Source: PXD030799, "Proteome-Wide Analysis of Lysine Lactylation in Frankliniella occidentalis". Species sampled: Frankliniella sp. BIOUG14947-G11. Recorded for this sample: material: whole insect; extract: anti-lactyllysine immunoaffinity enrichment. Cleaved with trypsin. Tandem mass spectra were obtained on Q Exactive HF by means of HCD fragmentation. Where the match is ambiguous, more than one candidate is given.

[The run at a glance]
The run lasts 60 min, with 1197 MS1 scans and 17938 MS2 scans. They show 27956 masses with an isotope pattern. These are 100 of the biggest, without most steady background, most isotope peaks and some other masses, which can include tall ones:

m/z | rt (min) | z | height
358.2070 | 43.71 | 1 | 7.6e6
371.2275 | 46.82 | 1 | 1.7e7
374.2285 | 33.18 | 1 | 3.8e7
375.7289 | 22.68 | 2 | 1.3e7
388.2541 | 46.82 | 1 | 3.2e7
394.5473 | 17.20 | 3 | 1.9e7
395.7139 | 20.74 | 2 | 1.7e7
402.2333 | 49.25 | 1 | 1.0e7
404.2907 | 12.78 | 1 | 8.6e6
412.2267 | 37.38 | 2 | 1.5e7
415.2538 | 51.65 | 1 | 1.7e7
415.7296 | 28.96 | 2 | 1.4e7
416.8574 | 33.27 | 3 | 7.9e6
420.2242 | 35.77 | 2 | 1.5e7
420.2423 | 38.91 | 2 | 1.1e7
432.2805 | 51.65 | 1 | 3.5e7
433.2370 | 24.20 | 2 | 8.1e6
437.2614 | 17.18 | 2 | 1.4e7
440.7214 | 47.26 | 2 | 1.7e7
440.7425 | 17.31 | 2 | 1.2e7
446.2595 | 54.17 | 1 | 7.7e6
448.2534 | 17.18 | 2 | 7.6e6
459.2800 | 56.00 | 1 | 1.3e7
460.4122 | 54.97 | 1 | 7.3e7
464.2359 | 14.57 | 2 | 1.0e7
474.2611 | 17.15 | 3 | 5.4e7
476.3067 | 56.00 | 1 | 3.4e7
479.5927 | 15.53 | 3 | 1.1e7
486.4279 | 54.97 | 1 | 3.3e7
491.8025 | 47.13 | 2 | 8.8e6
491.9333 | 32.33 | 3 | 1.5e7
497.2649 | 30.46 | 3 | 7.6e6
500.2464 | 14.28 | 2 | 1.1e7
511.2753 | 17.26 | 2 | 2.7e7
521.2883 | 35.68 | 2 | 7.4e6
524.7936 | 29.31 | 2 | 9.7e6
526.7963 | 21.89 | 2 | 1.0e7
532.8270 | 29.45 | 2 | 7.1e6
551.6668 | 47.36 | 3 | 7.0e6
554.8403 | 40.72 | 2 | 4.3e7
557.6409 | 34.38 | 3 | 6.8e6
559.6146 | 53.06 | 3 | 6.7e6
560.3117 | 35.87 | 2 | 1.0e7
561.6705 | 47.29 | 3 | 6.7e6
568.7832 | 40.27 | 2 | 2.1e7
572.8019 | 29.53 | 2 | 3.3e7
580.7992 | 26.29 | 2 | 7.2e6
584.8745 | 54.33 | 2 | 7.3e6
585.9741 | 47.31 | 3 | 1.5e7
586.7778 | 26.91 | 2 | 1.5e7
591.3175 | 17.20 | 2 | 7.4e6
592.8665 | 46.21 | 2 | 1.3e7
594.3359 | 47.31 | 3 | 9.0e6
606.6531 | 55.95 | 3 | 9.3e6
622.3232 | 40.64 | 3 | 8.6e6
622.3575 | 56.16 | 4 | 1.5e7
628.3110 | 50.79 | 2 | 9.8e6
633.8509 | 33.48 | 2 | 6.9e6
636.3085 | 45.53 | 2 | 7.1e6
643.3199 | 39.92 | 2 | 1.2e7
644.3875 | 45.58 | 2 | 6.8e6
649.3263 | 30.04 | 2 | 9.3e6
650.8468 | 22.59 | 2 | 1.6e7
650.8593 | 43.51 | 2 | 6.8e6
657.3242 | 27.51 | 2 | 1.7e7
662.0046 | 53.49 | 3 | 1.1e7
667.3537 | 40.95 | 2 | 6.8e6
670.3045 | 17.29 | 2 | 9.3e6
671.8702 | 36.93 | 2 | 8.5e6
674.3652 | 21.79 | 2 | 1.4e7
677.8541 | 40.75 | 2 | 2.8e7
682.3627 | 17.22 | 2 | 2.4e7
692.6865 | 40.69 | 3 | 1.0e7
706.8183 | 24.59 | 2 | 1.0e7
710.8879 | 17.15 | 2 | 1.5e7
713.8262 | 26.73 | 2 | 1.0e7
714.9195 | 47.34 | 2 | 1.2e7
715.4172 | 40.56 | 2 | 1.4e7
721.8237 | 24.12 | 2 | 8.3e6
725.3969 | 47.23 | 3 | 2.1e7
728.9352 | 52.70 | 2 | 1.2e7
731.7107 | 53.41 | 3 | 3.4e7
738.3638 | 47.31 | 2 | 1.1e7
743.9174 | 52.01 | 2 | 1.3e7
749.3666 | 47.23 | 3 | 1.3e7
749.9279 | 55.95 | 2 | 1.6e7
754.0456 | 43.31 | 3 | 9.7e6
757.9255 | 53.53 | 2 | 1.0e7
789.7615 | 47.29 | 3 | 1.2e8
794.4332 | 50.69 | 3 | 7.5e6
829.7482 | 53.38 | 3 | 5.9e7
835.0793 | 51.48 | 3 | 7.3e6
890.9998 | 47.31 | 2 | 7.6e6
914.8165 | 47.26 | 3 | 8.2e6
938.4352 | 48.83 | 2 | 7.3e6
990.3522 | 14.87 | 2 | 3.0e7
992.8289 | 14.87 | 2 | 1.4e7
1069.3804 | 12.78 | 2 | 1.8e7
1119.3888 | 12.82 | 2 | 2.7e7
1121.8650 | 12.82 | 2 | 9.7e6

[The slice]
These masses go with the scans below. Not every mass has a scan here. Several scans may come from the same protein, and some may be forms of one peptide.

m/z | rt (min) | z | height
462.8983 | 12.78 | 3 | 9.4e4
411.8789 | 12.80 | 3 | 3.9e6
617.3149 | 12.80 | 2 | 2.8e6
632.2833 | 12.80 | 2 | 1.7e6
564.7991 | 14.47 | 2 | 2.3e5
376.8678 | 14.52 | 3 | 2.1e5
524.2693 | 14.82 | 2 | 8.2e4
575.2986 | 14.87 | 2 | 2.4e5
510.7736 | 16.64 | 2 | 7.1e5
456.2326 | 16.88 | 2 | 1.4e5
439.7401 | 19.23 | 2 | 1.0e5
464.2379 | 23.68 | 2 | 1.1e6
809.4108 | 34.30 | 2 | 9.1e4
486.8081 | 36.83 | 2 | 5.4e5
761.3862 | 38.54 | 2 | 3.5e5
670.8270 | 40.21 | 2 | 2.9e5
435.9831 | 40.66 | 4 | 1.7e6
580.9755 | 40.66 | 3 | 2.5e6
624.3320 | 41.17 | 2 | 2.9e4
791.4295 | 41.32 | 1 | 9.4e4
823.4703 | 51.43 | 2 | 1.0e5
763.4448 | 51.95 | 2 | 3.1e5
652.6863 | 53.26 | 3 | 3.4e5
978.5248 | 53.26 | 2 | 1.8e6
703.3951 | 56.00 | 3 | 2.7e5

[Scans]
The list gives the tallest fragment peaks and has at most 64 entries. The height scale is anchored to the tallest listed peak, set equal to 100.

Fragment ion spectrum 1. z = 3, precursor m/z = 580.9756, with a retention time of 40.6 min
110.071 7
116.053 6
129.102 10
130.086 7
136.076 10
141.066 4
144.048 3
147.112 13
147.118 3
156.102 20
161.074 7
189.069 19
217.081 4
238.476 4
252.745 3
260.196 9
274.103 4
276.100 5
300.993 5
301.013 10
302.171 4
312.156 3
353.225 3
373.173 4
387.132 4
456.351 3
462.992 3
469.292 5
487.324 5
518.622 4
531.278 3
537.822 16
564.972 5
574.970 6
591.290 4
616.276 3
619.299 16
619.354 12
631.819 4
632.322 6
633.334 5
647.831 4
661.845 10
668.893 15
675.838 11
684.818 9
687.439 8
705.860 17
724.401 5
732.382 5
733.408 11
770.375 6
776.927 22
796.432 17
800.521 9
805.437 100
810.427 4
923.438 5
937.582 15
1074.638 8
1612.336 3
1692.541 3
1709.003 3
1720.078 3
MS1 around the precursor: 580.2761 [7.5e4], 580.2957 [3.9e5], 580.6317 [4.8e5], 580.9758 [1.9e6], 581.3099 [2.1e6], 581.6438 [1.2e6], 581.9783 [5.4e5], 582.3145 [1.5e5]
Interpretation: MGSEVYHHLK[Lactyl]NIIK - fairly confident, 90%
Interpreted peaks:
m/z 147.112: y1 +K
m/z 260.196: y2 +I
m/z 487.324: y4 +NI
m/z 687.439: y5 +K[Lactyl]
m/z 800.521: y6 +L
m/z 937.582: y7 +H
m/z 469.292: y7^2
m/z 1074.638: y8 +H
m/z 537.822: y8^2
m/z 619.354: y9^2 +Y
m/z 668.893: y10^2 +V
m/z 733.408: y11^2 +E
m/z 776.927: y12^2 +S
m/z 805.437: y13^2 +G
m/z 189.069: b2 +MG
m/z 276.100: b3 +S
m/z 684.818: b11^2
m/z 129.102: y1-H2O
m/z 130.086: y1-NH3
m/z 724.401: y11-H2O^2
m/z 796.432: y13-H2O^2
m/z 387.132: b4-H2O
m/z 161.074: a2
m/z 574.970: parent-H2O^3
m/z 217.081: SE internal
m/z 274.103: GSE internal
m/z 373.173: GSEV internal
m/z 110.071: imm. H
m/z 136.076: imm. Y

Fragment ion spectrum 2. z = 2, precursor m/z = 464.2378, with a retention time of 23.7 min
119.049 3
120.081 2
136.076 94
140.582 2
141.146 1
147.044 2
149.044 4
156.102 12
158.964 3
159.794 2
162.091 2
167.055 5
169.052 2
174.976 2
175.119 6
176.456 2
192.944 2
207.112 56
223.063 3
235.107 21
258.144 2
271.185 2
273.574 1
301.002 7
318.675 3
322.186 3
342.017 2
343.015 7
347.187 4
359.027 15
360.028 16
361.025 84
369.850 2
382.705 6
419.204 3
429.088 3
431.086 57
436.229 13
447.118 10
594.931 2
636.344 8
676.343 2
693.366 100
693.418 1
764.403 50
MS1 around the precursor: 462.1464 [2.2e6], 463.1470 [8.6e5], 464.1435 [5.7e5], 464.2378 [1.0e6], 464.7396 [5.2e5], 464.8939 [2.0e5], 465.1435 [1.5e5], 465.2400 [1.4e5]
Interpretation: YAGK[Lactyl]NFR - fairly confident, 90%
Interpreted peaks:
m/z 175.119: y1 +R
m/z 322.186: y2 +F
m/z 436.229: y3 +N
m/z 636.344: y4 +K[Lactyl]
m/z 318.675: y4^2
m/z 693.366: y5 +G
m/z 347.187: y5^2
m/z 764.403: y6 +A
m/z 382.705: y6^2
m/z 235.107: b2 +YA
m/z 419.204: y3-NH3
m/z 676.343: y5-NH3
m/z 207.112: a2
m/z 258.144: GK[Lactyl] internal
m/z 120.081: imm. F
m/z 136.076: imm. Y

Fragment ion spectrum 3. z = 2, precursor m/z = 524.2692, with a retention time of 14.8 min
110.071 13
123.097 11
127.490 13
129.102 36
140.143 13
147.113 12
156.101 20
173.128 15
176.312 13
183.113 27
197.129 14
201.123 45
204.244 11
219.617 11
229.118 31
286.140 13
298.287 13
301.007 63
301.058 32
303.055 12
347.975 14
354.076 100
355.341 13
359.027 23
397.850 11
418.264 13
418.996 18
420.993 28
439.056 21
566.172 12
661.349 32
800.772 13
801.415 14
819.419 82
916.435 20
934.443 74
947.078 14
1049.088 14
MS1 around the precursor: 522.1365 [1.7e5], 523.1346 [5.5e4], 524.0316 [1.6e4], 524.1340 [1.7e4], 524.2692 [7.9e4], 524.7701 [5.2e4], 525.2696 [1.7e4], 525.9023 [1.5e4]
Interpretation: LDGTENK[Lactyl]AK - fairly confident, 90%
Interpreted peaks:
m/z 147.113: y1 +K
m/z 418.264: y3 +K[Lactyl]A
m/z 661.349: y5 +EN
m/z 819.419: y7 +GT
m/z 934.443: y8 +D
m/z 229.118: b2 +LD
m/z 286.140: b3 +G
m/z 129.102: y1-H2O
m/z 801.415: y7-H2O
m/z 916.435: y8-H2O
m/z 201.123: a2

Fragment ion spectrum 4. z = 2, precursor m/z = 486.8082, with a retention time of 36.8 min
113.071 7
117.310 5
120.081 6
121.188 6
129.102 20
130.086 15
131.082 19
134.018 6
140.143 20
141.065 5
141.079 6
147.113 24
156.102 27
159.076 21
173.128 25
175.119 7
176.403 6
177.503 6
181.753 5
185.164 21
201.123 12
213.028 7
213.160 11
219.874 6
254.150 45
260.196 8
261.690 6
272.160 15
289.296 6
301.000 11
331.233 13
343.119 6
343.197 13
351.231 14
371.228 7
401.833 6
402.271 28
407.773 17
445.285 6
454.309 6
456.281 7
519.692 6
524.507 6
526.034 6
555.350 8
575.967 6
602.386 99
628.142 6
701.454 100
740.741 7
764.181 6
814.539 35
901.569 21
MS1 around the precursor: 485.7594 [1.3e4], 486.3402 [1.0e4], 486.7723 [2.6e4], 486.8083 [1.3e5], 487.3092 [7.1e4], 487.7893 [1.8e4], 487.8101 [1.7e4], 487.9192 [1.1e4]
Interpretation: ASLVK[Lactyl]AALK - fairly confident, 90%
Interpreted peaks:
m/z 147.113: y1 +K
m/z 260.196: y2 +L
m/z 331.233: y3 +A
m/z 402.271: y4 +A
m/z 602.386: y5 +K[Lactyl]
m/z 701.454: y6 +V
m/z 351.231: y6^2
m/z 814.539: y7 +L
m/z 407.773: y7^2
m/z 901.569: y8 +S
m/z 159.076: b2 +AS
m/z 272.160: b3 +L
m/z 371.228: b4 +V
m/z 129.102: y1-H2O
m/z 130.086: y1-NH3
m/z 141.065: b2-H2O
m/z 254.150: b3-H2O
m/z 131.082: a2
m/z 173.128: SL-CO internal
m/z 185.164: LV-CO internal
m/z 201.123: SL internal
m/z 213.160: LV internal
m/z 343.197: K[Lactyl]AA internal
m/z 456.281: K[Lactyl]AAL internal

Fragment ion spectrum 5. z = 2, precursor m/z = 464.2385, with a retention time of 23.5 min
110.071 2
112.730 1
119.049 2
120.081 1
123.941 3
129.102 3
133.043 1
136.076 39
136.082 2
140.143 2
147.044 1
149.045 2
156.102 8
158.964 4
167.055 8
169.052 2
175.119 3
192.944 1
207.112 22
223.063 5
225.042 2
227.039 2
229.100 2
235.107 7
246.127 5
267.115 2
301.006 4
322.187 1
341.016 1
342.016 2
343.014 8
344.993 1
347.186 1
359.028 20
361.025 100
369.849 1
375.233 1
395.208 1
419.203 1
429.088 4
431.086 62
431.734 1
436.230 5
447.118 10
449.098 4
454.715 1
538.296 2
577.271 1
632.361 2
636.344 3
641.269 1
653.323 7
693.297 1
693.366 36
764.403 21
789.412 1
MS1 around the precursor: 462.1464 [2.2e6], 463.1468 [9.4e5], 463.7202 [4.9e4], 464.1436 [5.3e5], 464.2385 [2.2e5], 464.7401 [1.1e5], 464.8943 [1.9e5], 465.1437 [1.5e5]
Same precursor as scan 2 and at about the same time. Shared peaks include scan 2's b2, y1, y2, y3, y4, y5, y5^2 and y6.
Interpretation: YAGK[Lactyl]NFR - fairly confident, 90%
Interpreted peaks:
m/z 175.119: y1 +R
m/z 322.187: y2 +F
m/z 436.230: y3 +N
m/z 636.344: y4 +K[Lactyl]
m/z 693.366: y5 +G
m/z 347.186: y5^2
m/z 764.403: y6 +A
m/z 235.107: b2 +YA
m/z 419.203: y3-NH3
m/z 207.112: a2
m/z 120.081: imm. F
m/z 136.076: imm. Y

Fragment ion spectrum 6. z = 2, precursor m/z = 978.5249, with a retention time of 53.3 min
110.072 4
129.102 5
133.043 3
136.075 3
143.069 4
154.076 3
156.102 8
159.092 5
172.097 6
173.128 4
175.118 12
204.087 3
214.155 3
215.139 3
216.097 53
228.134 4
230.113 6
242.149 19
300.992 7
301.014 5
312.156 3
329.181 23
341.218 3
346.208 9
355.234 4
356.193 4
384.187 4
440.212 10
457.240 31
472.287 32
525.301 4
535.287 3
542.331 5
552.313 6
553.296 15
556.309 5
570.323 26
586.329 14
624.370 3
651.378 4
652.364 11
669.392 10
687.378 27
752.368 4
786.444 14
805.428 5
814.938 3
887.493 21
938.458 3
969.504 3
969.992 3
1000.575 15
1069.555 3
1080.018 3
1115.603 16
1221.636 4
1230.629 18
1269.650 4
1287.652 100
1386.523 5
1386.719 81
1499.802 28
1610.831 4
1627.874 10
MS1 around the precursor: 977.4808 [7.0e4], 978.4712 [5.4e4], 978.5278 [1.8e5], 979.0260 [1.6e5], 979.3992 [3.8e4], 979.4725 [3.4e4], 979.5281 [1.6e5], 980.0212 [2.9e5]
Interpretation: TNIQIVGDDLTVTNPK[Lactyl]R - fairly confident, 90%
Interpreted peaks:
m/z 175.118: y1 +R
m/z 472.287: y3 +PK[Lactyl]
m/z 586.329: y4 +N
m/z 687.378: y5 +T
m/z 786.444: y6 +V
m/z 887.493: y7 +T
m/z 1000.575: y8 +L
m/z 1115.603: y9 +D
m/z 1230.629: y10 +D
m/z 1287.652: y11 +G
m/z 1386.719: y12 +V
m/z 1499.802: y13 +I
m/z 1627.874: y14 +Q
m/z 216.097: b2 +TN
m/z 329.181: b3 +I
m/z 457.240: b4 +Q
m/z 570.323: b5 +I
m/z 669.392: b6 +V
m/z 1069.555: b10
m/z 1610.831: y14-NH3
m/z 805.428: y14-H2O^2
m/z 312.156: b3-NH3
m/z 440.212: b4-NH3
m/z 552.313: b5-H2O
m/z 553.296: b5-NH3
m/z 651.378: b6-H2O
m/z 652.364: b6-NH3
m/z 938.458: b9-H2O
m/z 542.331: a5
m/z 214.155: IQ-CO internal
m/z 215.139: LT internal
m/z 228.134: NI internal
m/z 242.149: IQ internal
m/z 341.218: QIV internal
m/z 355.234: IQI internal
m/z 356.193: NIQ internal

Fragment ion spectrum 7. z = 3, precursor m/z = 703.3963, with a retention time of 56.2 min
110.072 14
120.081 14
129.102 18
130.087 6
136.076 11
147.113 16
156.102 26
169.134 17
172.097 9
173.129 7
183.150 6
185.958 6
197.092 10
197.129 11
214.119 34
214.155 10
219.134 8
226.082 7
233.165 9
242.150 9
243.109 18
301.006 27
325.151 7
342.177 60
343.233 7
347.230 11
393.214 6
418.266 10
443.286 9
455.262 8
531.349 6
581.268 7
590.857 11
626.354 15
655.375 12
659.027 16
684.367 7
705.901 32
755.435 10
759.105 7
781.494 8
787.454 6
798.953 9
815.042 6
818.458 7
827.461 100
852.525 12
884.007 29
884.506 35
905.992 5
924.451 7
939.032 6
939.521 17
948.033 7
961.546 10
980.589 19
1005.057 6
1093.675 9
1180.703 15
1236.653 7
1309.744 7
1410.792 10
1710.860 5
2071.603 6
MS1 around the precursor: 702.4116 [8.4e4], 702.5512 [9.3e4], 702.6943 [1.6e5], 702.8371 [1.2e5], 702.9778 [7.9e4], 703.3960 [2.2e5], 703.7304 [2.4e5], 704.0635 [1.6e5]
Interpretation: VNQIGSVTESIQAHLLAK[Lactyl]K - fairly confident, 90%
Interpreted peaks:
m/z 147.113: y1 +K
m/z 347.230: y2 +K[Lactyl]
m/z 418.266: y3 +A
m/z 531.349: y4 +L
m/z 781.494: y6 +HL
m/z 852.525: y7 +A
m/z 980.589: y8 +Q
m/z 1093.675: y9 +I
m/z 1180.703: y10 +S
m/z 590.857: y10^2
m/z 1309.744: y11 +E
m/z 655.375: y11^2
m/z 1410.792: y12 +T
m/z 705.901: y12^2
m/z 755.435: y13^2 +V
m/z 798.953: y14^2 +S
m/z 827.461: y15^2 +G
m/z 884.007: y16^2 +I
m/z 948.033: y17^2 +Q
m/z 1005.057: y18^2 +N
m/z 214.119: b2 +VN
m/z 342.177: b3 +Q
m/z 455.262: b4 +I
m/z 129.102: y1-H2O
m/z 130.087: y1-NH3
m/z 818.458: y15-H2O^2
m/z 939.032: y17-H2O^2
m/z 939.521: y17-NH3^2
m/z 197.092: b2-NH3
m/z 325.151: b3-NH3
m/z 214.155: QI-CO internal
m/z 242.150: QI internal
m/z 243.109: NQ internal
m/z 110.072: imm. H
m/z 884.506: y16^2 isotope

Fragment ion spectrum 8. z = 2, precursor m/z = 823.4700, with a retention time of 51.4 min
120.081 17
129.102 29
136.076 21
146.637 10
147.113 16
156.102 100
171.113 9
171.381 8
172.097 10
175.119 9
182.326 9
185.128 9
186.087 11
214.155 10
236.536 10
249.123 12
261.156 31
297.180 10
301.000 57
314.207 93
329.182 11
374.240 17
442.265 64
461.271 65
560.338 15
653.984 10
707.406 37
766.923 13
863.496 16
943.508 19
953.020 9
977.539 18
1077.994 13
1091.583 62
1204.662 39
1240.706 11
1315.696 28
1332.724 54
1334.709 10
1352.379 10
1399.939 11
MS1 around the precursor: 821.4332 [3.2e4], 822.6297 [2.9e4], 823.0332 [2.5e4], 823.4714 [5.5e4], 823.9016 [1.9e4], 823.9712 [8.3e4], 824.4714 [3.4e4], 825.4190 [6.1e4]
Interpretation: LK[Lactyl]QINNGVFVSLNK - fairly confident, 90%
Interpreted peaks:
m/z 147.113: y1 +K
m/z 261.156: y2 +N
m/z 374.240: y3 +L
m/z 461.271: y4 +S
m/z 560.338: y5 +V
m/z 707.406: y6 +F
m/z 863.496: y8 +GV
m/z 977.539: y9 +N
m/z 1091.583: y10 +N
m/z 1204.662: y11 +I
m/z 1332.724: y12 +Q
m/z 766.923: y13^2 +K[Lactyl]
m/z 314.207: b2 +LK[Lactyl]
m/z 442.265: b3 +Q
m/z 129.102: y1-H2O
m/z 1315.696: y12-NH3
m/z 297.180: b2-NH3
m/z 329.182: K[Lactyl]Q internal
m/z 120.081: imm. F

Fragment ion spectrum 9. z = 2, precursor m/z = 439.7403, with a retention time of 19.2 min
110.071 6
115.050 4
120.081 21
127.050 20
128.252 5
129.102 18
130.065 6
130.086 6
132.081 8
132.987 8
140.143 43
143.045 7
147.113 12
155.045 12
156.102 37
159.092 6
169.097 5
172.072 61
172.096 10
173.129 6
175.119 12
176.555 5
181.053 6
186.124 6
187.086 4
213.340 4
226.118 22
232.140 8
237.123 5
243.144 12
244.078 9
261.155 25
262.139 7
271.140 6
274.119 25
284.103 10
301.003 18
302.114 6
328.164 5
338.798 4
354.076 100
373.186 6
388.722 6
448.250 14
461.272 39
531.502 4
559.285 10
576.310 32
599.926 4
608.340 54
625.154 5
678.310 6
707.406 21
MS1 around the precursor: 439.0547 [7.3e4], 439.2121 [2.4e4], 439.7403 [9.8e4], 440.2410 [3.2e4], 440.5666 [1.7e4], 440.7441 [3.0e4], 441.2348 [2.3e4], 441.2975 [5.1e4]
Interpretation: GNVFK[Lactyl]NK - fairly confident, 90%
Interpreted peaks:
m/z 147.113: y1 +K
m/z 261.155: y2 +N
m/z 461.272: y3 +K[Lactyl]
m/z 608.340: y4 +F
m/z 707.406: y5 +V
m/z 172.072: b2 +GN
m/z 271.140: b3 +V
m/z 129.102: y1-H2O
m/z 130.086: y1-NH3
m/z 155.045: b2-NH3
m/z 243.144: a3
m/z 120.081: imm. F

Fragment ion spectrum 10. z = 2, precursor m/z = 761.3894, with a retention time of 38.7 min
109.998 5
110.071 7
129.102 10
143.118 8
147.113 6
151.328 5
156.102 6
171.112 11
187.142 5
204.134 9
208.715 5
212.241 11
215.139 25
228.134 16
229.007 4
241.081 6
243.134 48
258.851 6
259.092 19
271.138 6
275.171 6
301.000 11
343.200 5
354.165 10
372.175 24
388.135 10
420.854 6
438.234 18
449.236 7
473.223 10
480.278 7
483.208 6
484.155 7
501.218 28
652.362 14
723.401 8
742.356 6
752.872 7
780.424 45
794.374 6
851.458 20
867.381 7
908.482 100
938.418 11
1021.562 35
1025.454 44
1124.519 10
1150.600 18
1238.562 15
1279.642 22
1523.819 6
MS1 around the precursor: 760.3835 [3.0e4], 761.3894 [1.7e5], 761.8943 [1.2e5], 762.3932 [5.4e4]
Interpretation: IEEELGAGAK[hydroxyisobutyryl]YAGK - fairly confident, 90%
Interpreted peaks:
m/z 147.113: y1 +K
m/z 204.134: y2 +G
m/z 275.171: y3 +A
m/z 438.234: y4 +Y
m/z 652.362: y5 +K[hydroxyisobutyryl]
m/z 723.401: y6 +A
m/z 780.424: y7 +G
m/z 851.458: y8 +A
m/z 908.482: y9 +G
m/z 1021.562: y10 +L
m/z 1150.600: y11 +E
m/z 1279.642: y12 +E
m/z 243.134: b2 +IE
m/z 372.175: b3 +E
m/z 501.218: b4 +E
m/z 742.356: b7 +LGA
m/z 129.102: y1-H2O
m/z 354.165: b3-H2O
m/z 483.208: b4-H2O
m/z 215.139: a2
m/z 473.223: a4
m/z 752.872: parent-NH3^2
m/z 143.118: LG-CO internal
m/z 171.112: LG internal
m/z 241.081: EE-H2O internal
m/z 259.092: EE internal
m/z 343.200: GAK[hydroxyisobutyryl] internal
m/z 388.135: EEE internal
m/z 449.236: AK[hydroxyisobutyryl]Y internal

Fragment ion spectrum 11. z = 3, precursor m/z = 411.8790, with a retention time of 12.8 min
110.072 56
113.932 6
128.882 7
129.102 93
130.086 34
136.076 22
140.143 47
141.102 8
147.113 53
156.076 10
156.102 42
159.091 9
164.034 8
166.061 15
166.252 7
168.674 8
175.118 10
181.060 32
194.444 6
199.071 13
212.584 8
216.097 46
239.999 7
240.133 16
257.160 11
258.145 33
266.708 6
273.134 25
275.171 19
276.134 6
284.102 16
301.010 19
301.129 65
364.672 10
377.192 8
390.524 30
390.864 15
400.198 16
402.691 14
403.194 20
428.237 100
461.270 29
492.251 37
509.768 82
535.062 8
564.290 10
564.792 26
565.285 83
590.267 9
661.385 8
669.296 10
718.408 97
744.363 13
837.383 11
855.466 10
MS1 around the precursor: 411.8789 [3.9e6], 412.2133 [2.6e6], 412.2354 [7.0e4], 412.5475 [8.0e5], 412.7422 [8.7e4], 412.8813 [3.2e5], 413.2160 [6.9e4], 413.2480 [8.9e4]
Interpretation: SQYHGK[Lactyl]SVQK - fairly confident, 90%
Interpreted peaks:
m/z 147.113: y1 +K
m/z 275.171: y2 +Q
m/z 461.270: y4 +SV
m/z 661.385: y5 +K[Lactyl]
m/z 718.408: y6 +G
m/z 855.466: y7 +H
m/z 428.237: y7^2
m/z 509.768: y8^2 +Y
m/z 216.097: b2 +SQ
m/z 129.102: y1-H2O
m/z 130.086: y1-NH3
m/z 257.160: y2-H2O
m/z 258.145: y2-NH3
m/z 564.792: y9-H2O^2
m/z 565.285: y9-NH3^2
m/z 199.071: b2-NH3
m/z 273.134: YH-CO internal
m/z 301.129: YH internal
m/z 110.072: imm. H
m/z 136.076: imm. Y

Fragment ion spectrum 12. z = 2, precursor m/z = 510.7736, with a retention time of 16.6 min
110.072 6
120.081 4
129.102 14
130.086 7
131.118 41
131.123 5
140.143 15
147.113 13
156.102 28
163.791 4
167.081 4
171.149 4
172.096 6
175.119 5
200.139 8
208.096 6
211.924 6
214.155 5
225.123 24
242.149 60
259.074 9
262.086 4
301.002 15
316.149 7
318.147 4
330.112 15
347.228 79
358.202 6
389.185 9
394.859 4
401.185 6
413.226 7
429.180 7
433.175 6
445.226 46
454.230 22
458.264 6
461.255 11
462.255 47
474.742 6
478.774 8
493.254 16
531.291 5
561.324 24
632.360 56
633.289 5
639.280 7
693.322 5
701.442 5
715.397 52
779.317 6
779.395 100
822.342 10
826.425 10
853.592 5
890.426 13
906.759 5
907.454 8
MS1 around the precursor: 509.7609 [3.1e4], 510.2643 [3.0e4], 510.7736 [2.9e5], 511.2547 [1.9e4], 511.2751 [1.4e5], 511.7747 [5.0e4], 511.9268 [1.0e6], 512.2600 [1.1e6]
Interpretation: IQM[Oxidation]AVDK[Lactyl]K - fairly confident, 90%
Interpreted peaks:
m/z 147.113: y1 +K
m/z 347.228: y2 +K[Lactyl]
m/z 462.255: y3 +D
m/z 561.324: y4 +V
m/z 632.360: y5 +A
m/z 779.395: y6 +M[Oxidation]
m/z 907.454: y7 +Q
m/z 454.230: y7^2
m/z 242.149: b2 +IQ
m/z 389.185: b3 +M[Oxidation]
m/z 129.102: y1-H2O
m/z 130.086: y1-NH3
m/z 445.226: y3-NH3
m/z 715.397: y6-CH4SO
m/z 890.426: y7-NH3
m/z 225.123: b2-NH3
m/z 214.155: a2
m/z 478.774: parent-CH4SO^2
m/z 316.149: DK[Lactyl] internal
m/z 318.147: M[Oxidation]AV internal
m/z 433.175: M[Oxidation]AVD internal

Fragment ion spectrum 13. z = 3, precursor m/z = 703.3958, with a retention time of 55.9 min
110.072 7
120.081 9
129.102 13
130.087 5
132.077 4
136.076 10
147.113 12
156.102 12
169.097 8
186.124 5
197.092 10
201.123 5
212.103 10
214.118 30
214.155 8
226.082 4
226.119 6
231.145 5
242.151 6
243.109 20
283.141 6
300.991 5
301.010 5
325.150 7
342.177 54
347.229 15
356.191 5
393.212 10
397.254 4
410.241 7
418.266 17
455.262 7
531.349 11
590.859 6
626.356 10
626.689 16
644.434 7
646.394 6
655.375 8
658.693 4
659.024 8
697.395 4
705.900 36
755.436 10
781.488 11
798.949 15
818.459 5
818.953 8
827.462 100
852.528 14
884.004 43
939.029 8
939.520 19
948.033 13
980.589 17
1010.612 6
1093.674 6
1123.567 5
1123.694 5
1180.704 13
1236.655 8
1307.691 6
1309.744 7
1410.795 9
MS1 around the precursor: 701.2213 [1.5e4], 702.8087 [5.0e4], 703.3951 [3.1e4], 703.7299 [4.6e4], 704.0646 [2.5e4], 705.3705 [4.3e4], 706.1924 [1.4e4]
The same precursor as scan 7 and at about the same time. Shared peaks include that scan's y11^2, y12, y12^2, y13^2, y14^2, y15^2, y16^2 and y17^2.
Interpretation: VNQIGSVTESIQAHLLAK[Lactyl]K - fairly confident, 90%
Interpreted peaks:
m/z 147.113: y1 +K
m/z 347.229: y2 +K[Lactyl]
m/z 418.266: y3 +A
m/z 531.349: y4 +L
m/z 644.434: y5 +L
m/z 781.488: y6 +H
m/z 852.528: y7 +A
m/z 980.589: y8 +Q
m/z 1093.674: y9 +I
m/z 1180.704: y10 +S
m/z 590.859: y10^2
m/z 1309.744: y11 +E
m/z 655.375: y11^2
m/z 1410.795: y12 +T
m/z 705.900: y12^2
m/z 755.436: y13^2 +V
m/z 798.949: y14^2 +S
m/z 827.462: y15^2 +G
m/z 884.004: y16^2 +I
m/z 948.033: y17^2 +Q
m/z 214.118: b2 +VN
m/z 342.177: b3 +Q
m/z 455.262: b4 +I
m/z 129.102: y1-H2O
m/z 130.087: y1-NH3
m/z 201.123: y3-NH3^2
m/z 818.459: y15-H2O^2
m/z 818.953: y15-NH3^2
m/z 939.029: y17-H2O^2
m/z 939.520: y17-NH3^2
m/z 197.092: b2-NH3
m/z 325.150: b3-NH3
m/z 186.124: a2
m/z 697.395: parent-H2O^3
m/z 214.155: QI-CO internal
m/z 242.151: QI internal
m/z 243.109: NQ internal
m/z 356.191: NQI internal
m/z 110.072: imm. H

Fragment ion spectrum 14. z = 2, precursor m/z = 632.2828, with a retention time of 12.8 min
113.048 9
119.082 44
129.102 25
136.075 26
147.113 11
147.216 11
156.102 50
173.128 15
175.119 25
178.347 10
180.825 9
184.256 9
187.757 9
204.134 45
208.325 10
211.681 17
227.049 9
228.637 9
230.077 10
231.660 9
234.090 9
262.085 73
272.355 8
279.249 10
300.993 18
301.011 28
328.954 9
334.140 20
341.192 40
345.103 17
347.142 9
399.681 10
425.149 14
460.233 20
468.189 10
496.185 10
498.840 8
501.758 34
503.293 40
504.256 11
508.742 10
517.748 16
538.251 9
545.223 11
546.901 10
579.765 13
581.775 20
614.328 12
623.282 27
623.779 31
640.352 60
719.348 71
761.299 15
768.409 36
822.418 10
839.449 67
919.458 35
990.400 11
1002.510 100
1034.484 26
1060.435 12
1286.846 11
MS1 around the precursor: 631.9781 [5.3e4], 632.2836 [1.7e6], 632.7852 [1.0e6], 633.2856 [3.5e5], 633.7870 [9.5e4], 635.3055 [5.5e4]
Interpretation: DNDK[Lactyl]SQYHGK - fairly confident, 90%
Interpreted peaks:
m/z 147.113: y1 +K
m/z 204.134: y2 +G
m/z 341.192: y3 +H
m/z 504.256: y4 +Y
m/z 719.348: y6 +SQ
m/z 919.458: y7 +K[Lactyl]
m/z 460.233: y7^2
m/z 1034.484: y8 +D
m/z 517.748: y8^2
m/z 230.077: b2 +DN
m/z 345.103: b3 +D
m/z 545.223: b4 +K[Lactyl]
m/z 1060.435: b8
m/z 129.102: y1-H2O
m/z 508.742: y8-H2O^2
m/z 623.282: parent-H2O^2
m/z 623.779: parent-NH3^2
m/z 136.075: imm. Y

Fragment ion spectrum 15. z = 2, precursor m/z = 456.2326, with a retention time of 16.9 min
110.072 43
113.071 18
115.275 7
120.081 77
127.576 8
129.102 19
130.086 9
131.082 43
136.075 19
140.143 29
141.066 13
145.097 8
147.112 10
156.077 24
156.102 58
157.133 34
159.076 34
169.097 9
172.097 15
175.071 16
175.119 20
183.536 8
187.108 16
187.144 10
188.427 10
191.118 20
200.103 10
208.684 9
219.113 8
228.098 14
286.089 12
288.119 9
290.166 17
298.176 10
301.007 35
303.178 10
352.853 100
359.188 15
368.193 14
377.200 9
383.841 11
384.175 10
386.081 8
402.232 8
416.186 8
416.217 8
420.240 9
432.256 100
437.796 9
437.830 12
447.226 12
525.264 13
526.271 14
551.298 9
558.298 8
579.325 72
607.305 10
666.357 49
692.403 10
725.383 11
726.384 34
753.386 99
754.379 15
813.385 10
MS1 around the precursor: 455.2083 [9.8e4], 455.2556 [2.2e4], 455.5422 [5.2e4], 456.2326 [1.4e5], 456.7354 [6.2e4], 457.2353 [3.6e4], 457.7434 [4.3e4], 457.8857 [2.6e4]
Interpretation: GTSSFGK[Lactyl]R - fairly confident, 90%
Interpreted peaks:
m/z 175.119: y1 +R
m/z 432.256: y3 +GK[Lactyl]
m/z 579.325: y4 +F
m/z 290.166: y4^2
m/z 666.357: y5 +S
m/z 753.386: y6 +S
m/z 377.200: y6^2
m/z 159.076: b2 +GT
m/z 368.193: y6-H2O^2
m/z 141.066: b2-H2O
m/z 228.098: b3-H2O
m/z 131.082: a2
m/z 447.226: parent-H2O^2
m/z 175.071: SS internal
m/z 120.081: imm. F

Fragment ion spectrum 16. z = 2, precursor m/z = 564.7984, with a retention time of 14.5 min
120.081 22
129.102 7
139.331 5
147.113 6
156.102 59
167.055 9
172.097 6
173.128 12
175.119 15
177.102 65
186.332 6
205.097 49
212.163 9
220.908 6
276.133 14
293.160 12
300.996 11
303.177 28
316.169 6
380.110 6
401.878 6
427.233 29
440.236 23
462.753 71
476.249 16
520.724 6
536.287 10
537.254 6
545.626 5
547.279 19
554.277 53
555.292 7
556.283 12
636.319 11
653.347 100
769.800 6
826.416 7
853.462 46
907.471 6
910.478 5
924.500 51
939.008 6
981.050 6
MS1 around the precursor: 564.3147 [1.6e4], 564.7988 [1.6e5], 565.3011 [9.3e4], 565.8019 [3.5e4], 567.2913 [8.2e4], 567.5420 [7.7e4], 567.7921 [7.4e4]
Interpretation: GFAK[Lactyl]VNHQR - fairly confident, 90%
Interpreted peaks:
m/z 175.119: y1 +R
m/z 303.177: y2 +Q
m/z 440.236: y3 +H
m/z 554.277: y4 +N
m/z 653.347: y5 +V
m/z 853.462: y6 +K[Lactyl]
m/z 427.233: y6^2
m/z 924.500: y7 +A
m/z 462.753: y7^2
m/z 536.287: y8^2 +F
m/z 205.097: b2 +GF
m/z 276.133: b3 +A
m/z 476.249: b4 +K[Lactyl]
m/z 826.416: b7 +VNH
m/z 537.254: y4-NH3
m/z 636.319: y5-NH3
m/z 907.471: y7-NH3
m/z 177.102: a2
m/z 556.283: parent-NH3^2
m/z 120.081: imm. F

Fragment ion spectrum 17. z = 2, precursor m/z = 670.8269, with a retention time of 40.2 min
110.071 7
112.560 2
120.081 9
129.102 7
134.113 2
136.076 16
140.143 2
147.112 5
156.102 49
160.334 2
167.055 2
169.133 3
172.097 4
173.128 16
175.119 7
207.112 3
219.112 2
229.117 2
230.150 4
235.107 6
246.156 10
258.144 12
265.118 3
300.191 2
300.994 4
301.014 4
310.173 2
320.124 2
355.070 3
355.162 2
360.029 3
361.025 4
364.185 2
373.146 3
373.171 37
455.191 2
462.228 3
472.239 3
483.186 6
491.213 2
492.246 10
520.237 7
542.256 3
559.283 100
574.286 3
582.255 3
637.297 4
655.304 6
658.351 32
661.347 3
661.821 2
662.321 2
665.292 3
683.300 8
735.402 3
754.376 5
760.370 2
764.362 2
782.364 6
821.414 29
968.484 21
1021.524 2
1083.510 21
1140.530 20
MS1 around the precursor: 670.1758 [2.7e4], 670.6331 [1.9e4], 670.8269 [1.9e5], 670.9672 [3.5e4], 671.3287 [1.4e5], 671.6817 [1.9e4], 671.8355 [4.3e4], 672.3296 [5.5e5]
Interpretation: K[Lactyl]GDFYVPSEAR - fairly confident, 90%
Interpreted peaks:
m/z 175.119: y1 +R
m/z 246.156: y2 +A
m/z 462.228: y4 +SE
m/z 559.283: y5 +P
m/z 658.351: y6 +V
m/z 821.414: y7 +Y
m/z 968.484: y8 +F
m/z 1083.510: y9 +D
m/z 542.256: y9^2
m/z 1140.530: y10 +G
m/z 258.144: b2 +K[Lactyl]G
m/z 373.171: b3 +D
m/z 520.237: b4 +F
m/z 683.300: b5 +Y
m/z 782.364: b6 +V
m/z 355.162: b3-H2O
m/z 665.292: b5-H2O
m/z 764.362: b6-H2O
m/z 173.128: a1
m/z 230.150: a2
m/z 492.246: a4
m/z 655.304: a5
m/z 754.376: a6
m/z 661.821: parent-H2O^2
m/z 320.124: GDF internal
m/z 483.186: GDFY internal
m/z 120.081: imm. F
m/z 136.076: imm. Y
m/z 662.321: parent-H2O^2 isotope

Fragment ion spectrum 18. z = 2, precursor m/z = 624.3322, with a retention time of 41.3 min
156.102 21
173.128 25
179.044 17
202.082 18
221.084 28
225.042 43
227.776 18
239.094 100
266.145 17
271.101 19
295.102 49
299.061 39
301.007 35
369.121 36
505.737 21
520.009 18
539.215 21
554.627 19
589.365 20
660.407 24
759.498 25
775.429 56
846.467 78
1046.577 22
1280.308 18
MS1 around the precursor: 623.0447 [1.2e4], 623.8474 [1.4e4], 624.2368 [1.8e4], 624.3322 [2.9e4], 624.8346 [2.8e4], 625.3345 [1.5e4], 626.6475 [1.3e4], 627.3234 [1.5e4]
Interpretation: SNSLADALK[Lactyl]TR - fairly confident, 85%
Interpreted peaks:
m/z 589.365: y4
m/z 660.407: y5 +A
m/z 775.429: y6 +D
m/z 846.467: y7 +A
m/z 1046.577: y9 +SL
m/z 202.082: b2 +SN
m/z 271.101: b3-H2O

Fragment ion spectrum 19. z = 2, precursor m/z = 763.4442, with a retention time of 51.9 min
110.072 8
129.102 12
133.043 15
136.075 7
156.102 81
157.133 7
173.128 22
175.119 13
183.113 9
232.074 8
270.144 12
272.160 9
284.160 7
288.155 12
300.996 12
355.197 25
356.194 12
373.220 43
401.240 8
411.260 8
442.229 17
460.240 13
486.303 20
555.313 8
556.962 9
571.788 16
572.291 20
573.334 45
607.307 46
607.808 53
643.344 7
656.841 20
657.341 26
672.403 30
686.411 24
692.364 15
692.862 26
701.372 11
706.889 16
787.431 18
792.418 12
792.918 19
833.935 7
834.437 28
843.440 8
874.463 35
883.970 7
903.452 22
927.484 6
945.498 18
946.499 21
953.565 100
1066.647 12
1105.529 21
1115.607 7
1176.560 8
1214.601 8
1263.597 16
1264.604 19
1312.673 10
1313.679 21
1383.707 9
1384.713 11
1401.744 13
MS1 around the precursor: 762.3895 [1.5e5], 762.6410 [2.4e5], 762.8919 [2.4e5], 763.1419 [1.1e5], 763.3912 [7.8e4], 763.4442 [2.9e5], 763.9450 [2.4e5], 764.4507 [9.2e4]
Interpretation: ATSK[Lactyl]LPAVPETVLK - tentative, 40%
Interpreted peaks:
m/z 686.411: y6
m/z 953.565: y9 +PAV
m/z 1066.647: y10 +L
m/z 460.240: b4
m/z 573.334: b5 +L
m/z 129.102: y1-H2O
m/z 442.229: b4-H2O
m/z 555.313: b5-H2O

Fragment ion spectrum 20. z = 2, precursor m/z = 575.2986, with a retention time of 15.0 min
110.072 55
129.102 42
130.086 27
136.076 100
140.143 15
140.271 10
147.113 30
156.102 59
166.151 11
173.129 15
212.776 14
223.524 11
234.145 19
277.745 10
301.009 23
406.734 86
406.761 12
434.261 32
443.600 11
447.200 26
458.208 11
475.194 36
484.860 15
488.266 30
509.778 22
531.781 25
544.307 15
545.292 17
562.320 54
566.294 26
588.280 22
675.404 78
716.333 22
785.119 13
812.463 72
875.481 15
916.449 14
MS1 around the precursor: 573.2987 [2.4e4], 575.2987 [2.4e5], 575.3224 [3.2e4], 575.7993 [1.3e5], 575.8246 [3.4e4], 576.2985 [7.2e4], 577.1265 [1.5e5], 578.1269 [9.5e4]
Interpretation: SSYHIQK[Lactyl]SK - fairly confident, 90%
Interpreted peaks:
m/z 147.113: y1 +K
m/z 234.145: y2 +S
m/z 434.261: y3 +K[Lactyl]
m/z 562.320: y4 +Q
m/z 675.404: y5 +I
m/z 812.463: y6 +H
m/z 406.734: y6^2
m/z 488.266: y7^2 +Y
m/z 531.781: y8^2 +S
m/z 475.194: b4
m/z 588.280: b5 +I
m/z 716.333: b6 +Q
m/z 916.449: b7 +K[Lactyl]
m/z 129.102: y1-H2O
m/z 130.086: y1-NH3
m/z 544.307: y4-H2O
m/z 545.292: y4-NH3
m/z 447.200: a4
m/z 566.294: parent-H2O^2
m/z 110.072: imm. H
m/z 136.076: imm. Y

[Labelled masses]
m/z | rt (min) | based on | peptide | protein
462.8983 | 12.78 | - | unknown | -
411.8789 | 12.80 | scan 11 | SQYHGK[Lactyl]SVQK | Enolase (A0A482JR79)
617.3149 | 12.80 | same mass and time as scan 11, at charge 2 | SQYHGK[Lactyl]SVQK | Enolase (A0A482JR79)
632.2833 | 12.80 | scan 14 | DNDK[Lactyl]SQYHGK | Enolase (A0A482JR79)
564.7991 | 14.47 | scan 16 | GFAK[Lactyl]VNHQR | Large ribosomal subunit protein uL30 (A0A6J1SL56)
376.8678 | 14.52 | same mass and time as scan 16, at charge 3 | GFAK[Lactyl]VNHQR | Large ribosomal subunit protein uL30 (A0A6J1SL56)
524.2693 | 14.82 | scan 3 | LDGTENK[Lactyl]AK | Enolase (A0A482JR79)
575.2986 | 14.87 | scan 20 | SSYHIQK[Lactyl]SK | Ribosomal protein L37 (A0A6J1SXM3)
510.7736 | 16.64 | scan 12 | IQM[Oxidation]AVDK[Lactyl]K | Enolase (A0A482JR79)
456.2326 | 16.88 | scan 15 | GTSSFGK[Lactyl]R | Ribosomal protein L37 (A0A6J1SXM3)
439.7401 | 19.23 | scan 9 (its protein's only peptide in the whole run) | GNVFK[Lactyl]NK | Ribosomal protein L19 (A0A6J1SMJ1) (rests on one peptide)
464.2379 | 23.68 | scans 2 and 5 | YAGK[Lactyl]NFR | Enolase (A0A482JR79)
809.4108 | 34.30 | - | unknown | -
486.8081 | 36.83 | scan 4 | ASLVK[Lactyl]AALK | Large ribosomal subunit protein uL30 (A0A6J1SL56)
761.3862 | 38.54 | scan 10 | IEEELGAGAK[hydroxyisobutyryl]YAGK | Enolase (A0A482JR79)
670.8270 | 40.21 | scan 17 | K[Lactyl]GDFYVPSEAR | Large ribosomal subunit protein uL30 (A0A6J1SL56)
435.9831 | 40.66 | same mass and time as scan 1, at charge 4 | MGSEVYHHLK[Lactyl]NIIK | Enolase (A0A482JR79)
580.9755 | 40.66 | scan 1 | MGSEVYHHLK[Lactyl]NIIK | Enolase (A0A482JR79)
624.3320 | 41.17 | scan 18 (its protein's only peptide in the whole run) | SNSLADALK[Lactyl]TR | Uncharacterized protein LOC113211714 isoform X1 (A0A6J1T5Q0) (rests on one peptide)
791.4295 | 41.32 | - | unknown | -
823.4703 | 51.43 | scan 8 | LK[Lactyl]QINNGVFVSLNK | Large ribosomal subunit protein uL30 (A0A6J1SL56)
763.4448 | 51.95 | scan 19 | ATSK[Lactyl]LPAVPETVLK (only a guess) | Large ribosomal subunit protein uL30 (A0A6J1SL56), if the peptide is right
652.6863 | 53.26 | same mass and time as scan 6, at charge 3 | TNIQIVGDDLTVTNPK[Lactyl]R | Enolase (A0A482JR79)
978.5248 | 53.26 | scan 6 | TNIQIVGDDLTVTNPK[Lactyl]R | Enolase (A0A482JR79)
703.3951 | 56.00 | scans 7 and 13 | VNQIGSVTESIQAHLLAK[Lactyl]K | Enolase (A0A482JR79)

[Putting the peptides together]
- Scans 1, 2, 3, 5, 6, 7, 10, 11, 12, 13 and 14: 9 peptides of Enolase (LOC113211604, A0A482JR79, Frankliniella occidentalis). These scans cover residues 51-64, 97-105, 184-197, 312-336, 345-363 and 414-430 of its 433 residues.
- Scans 4, 8, 16 and 17: 4 peptides of Large ribosomal subunit protein uL30 (LOC113208953, A0A6J1SL56, Frankliniella occidentalis). These scans cover residues 44-52, 92-102, 128-141 and 172-180 of its 262 residues. Scan 19 may belong here too.
- Scans 15 and 20: 2 peptides of Ribosomal protein L37 (LOC113210357, A0A6J1SXM3, Frankliniella occidentalis). These scans cover residues 4-11 and 25-33 of its 92 residues.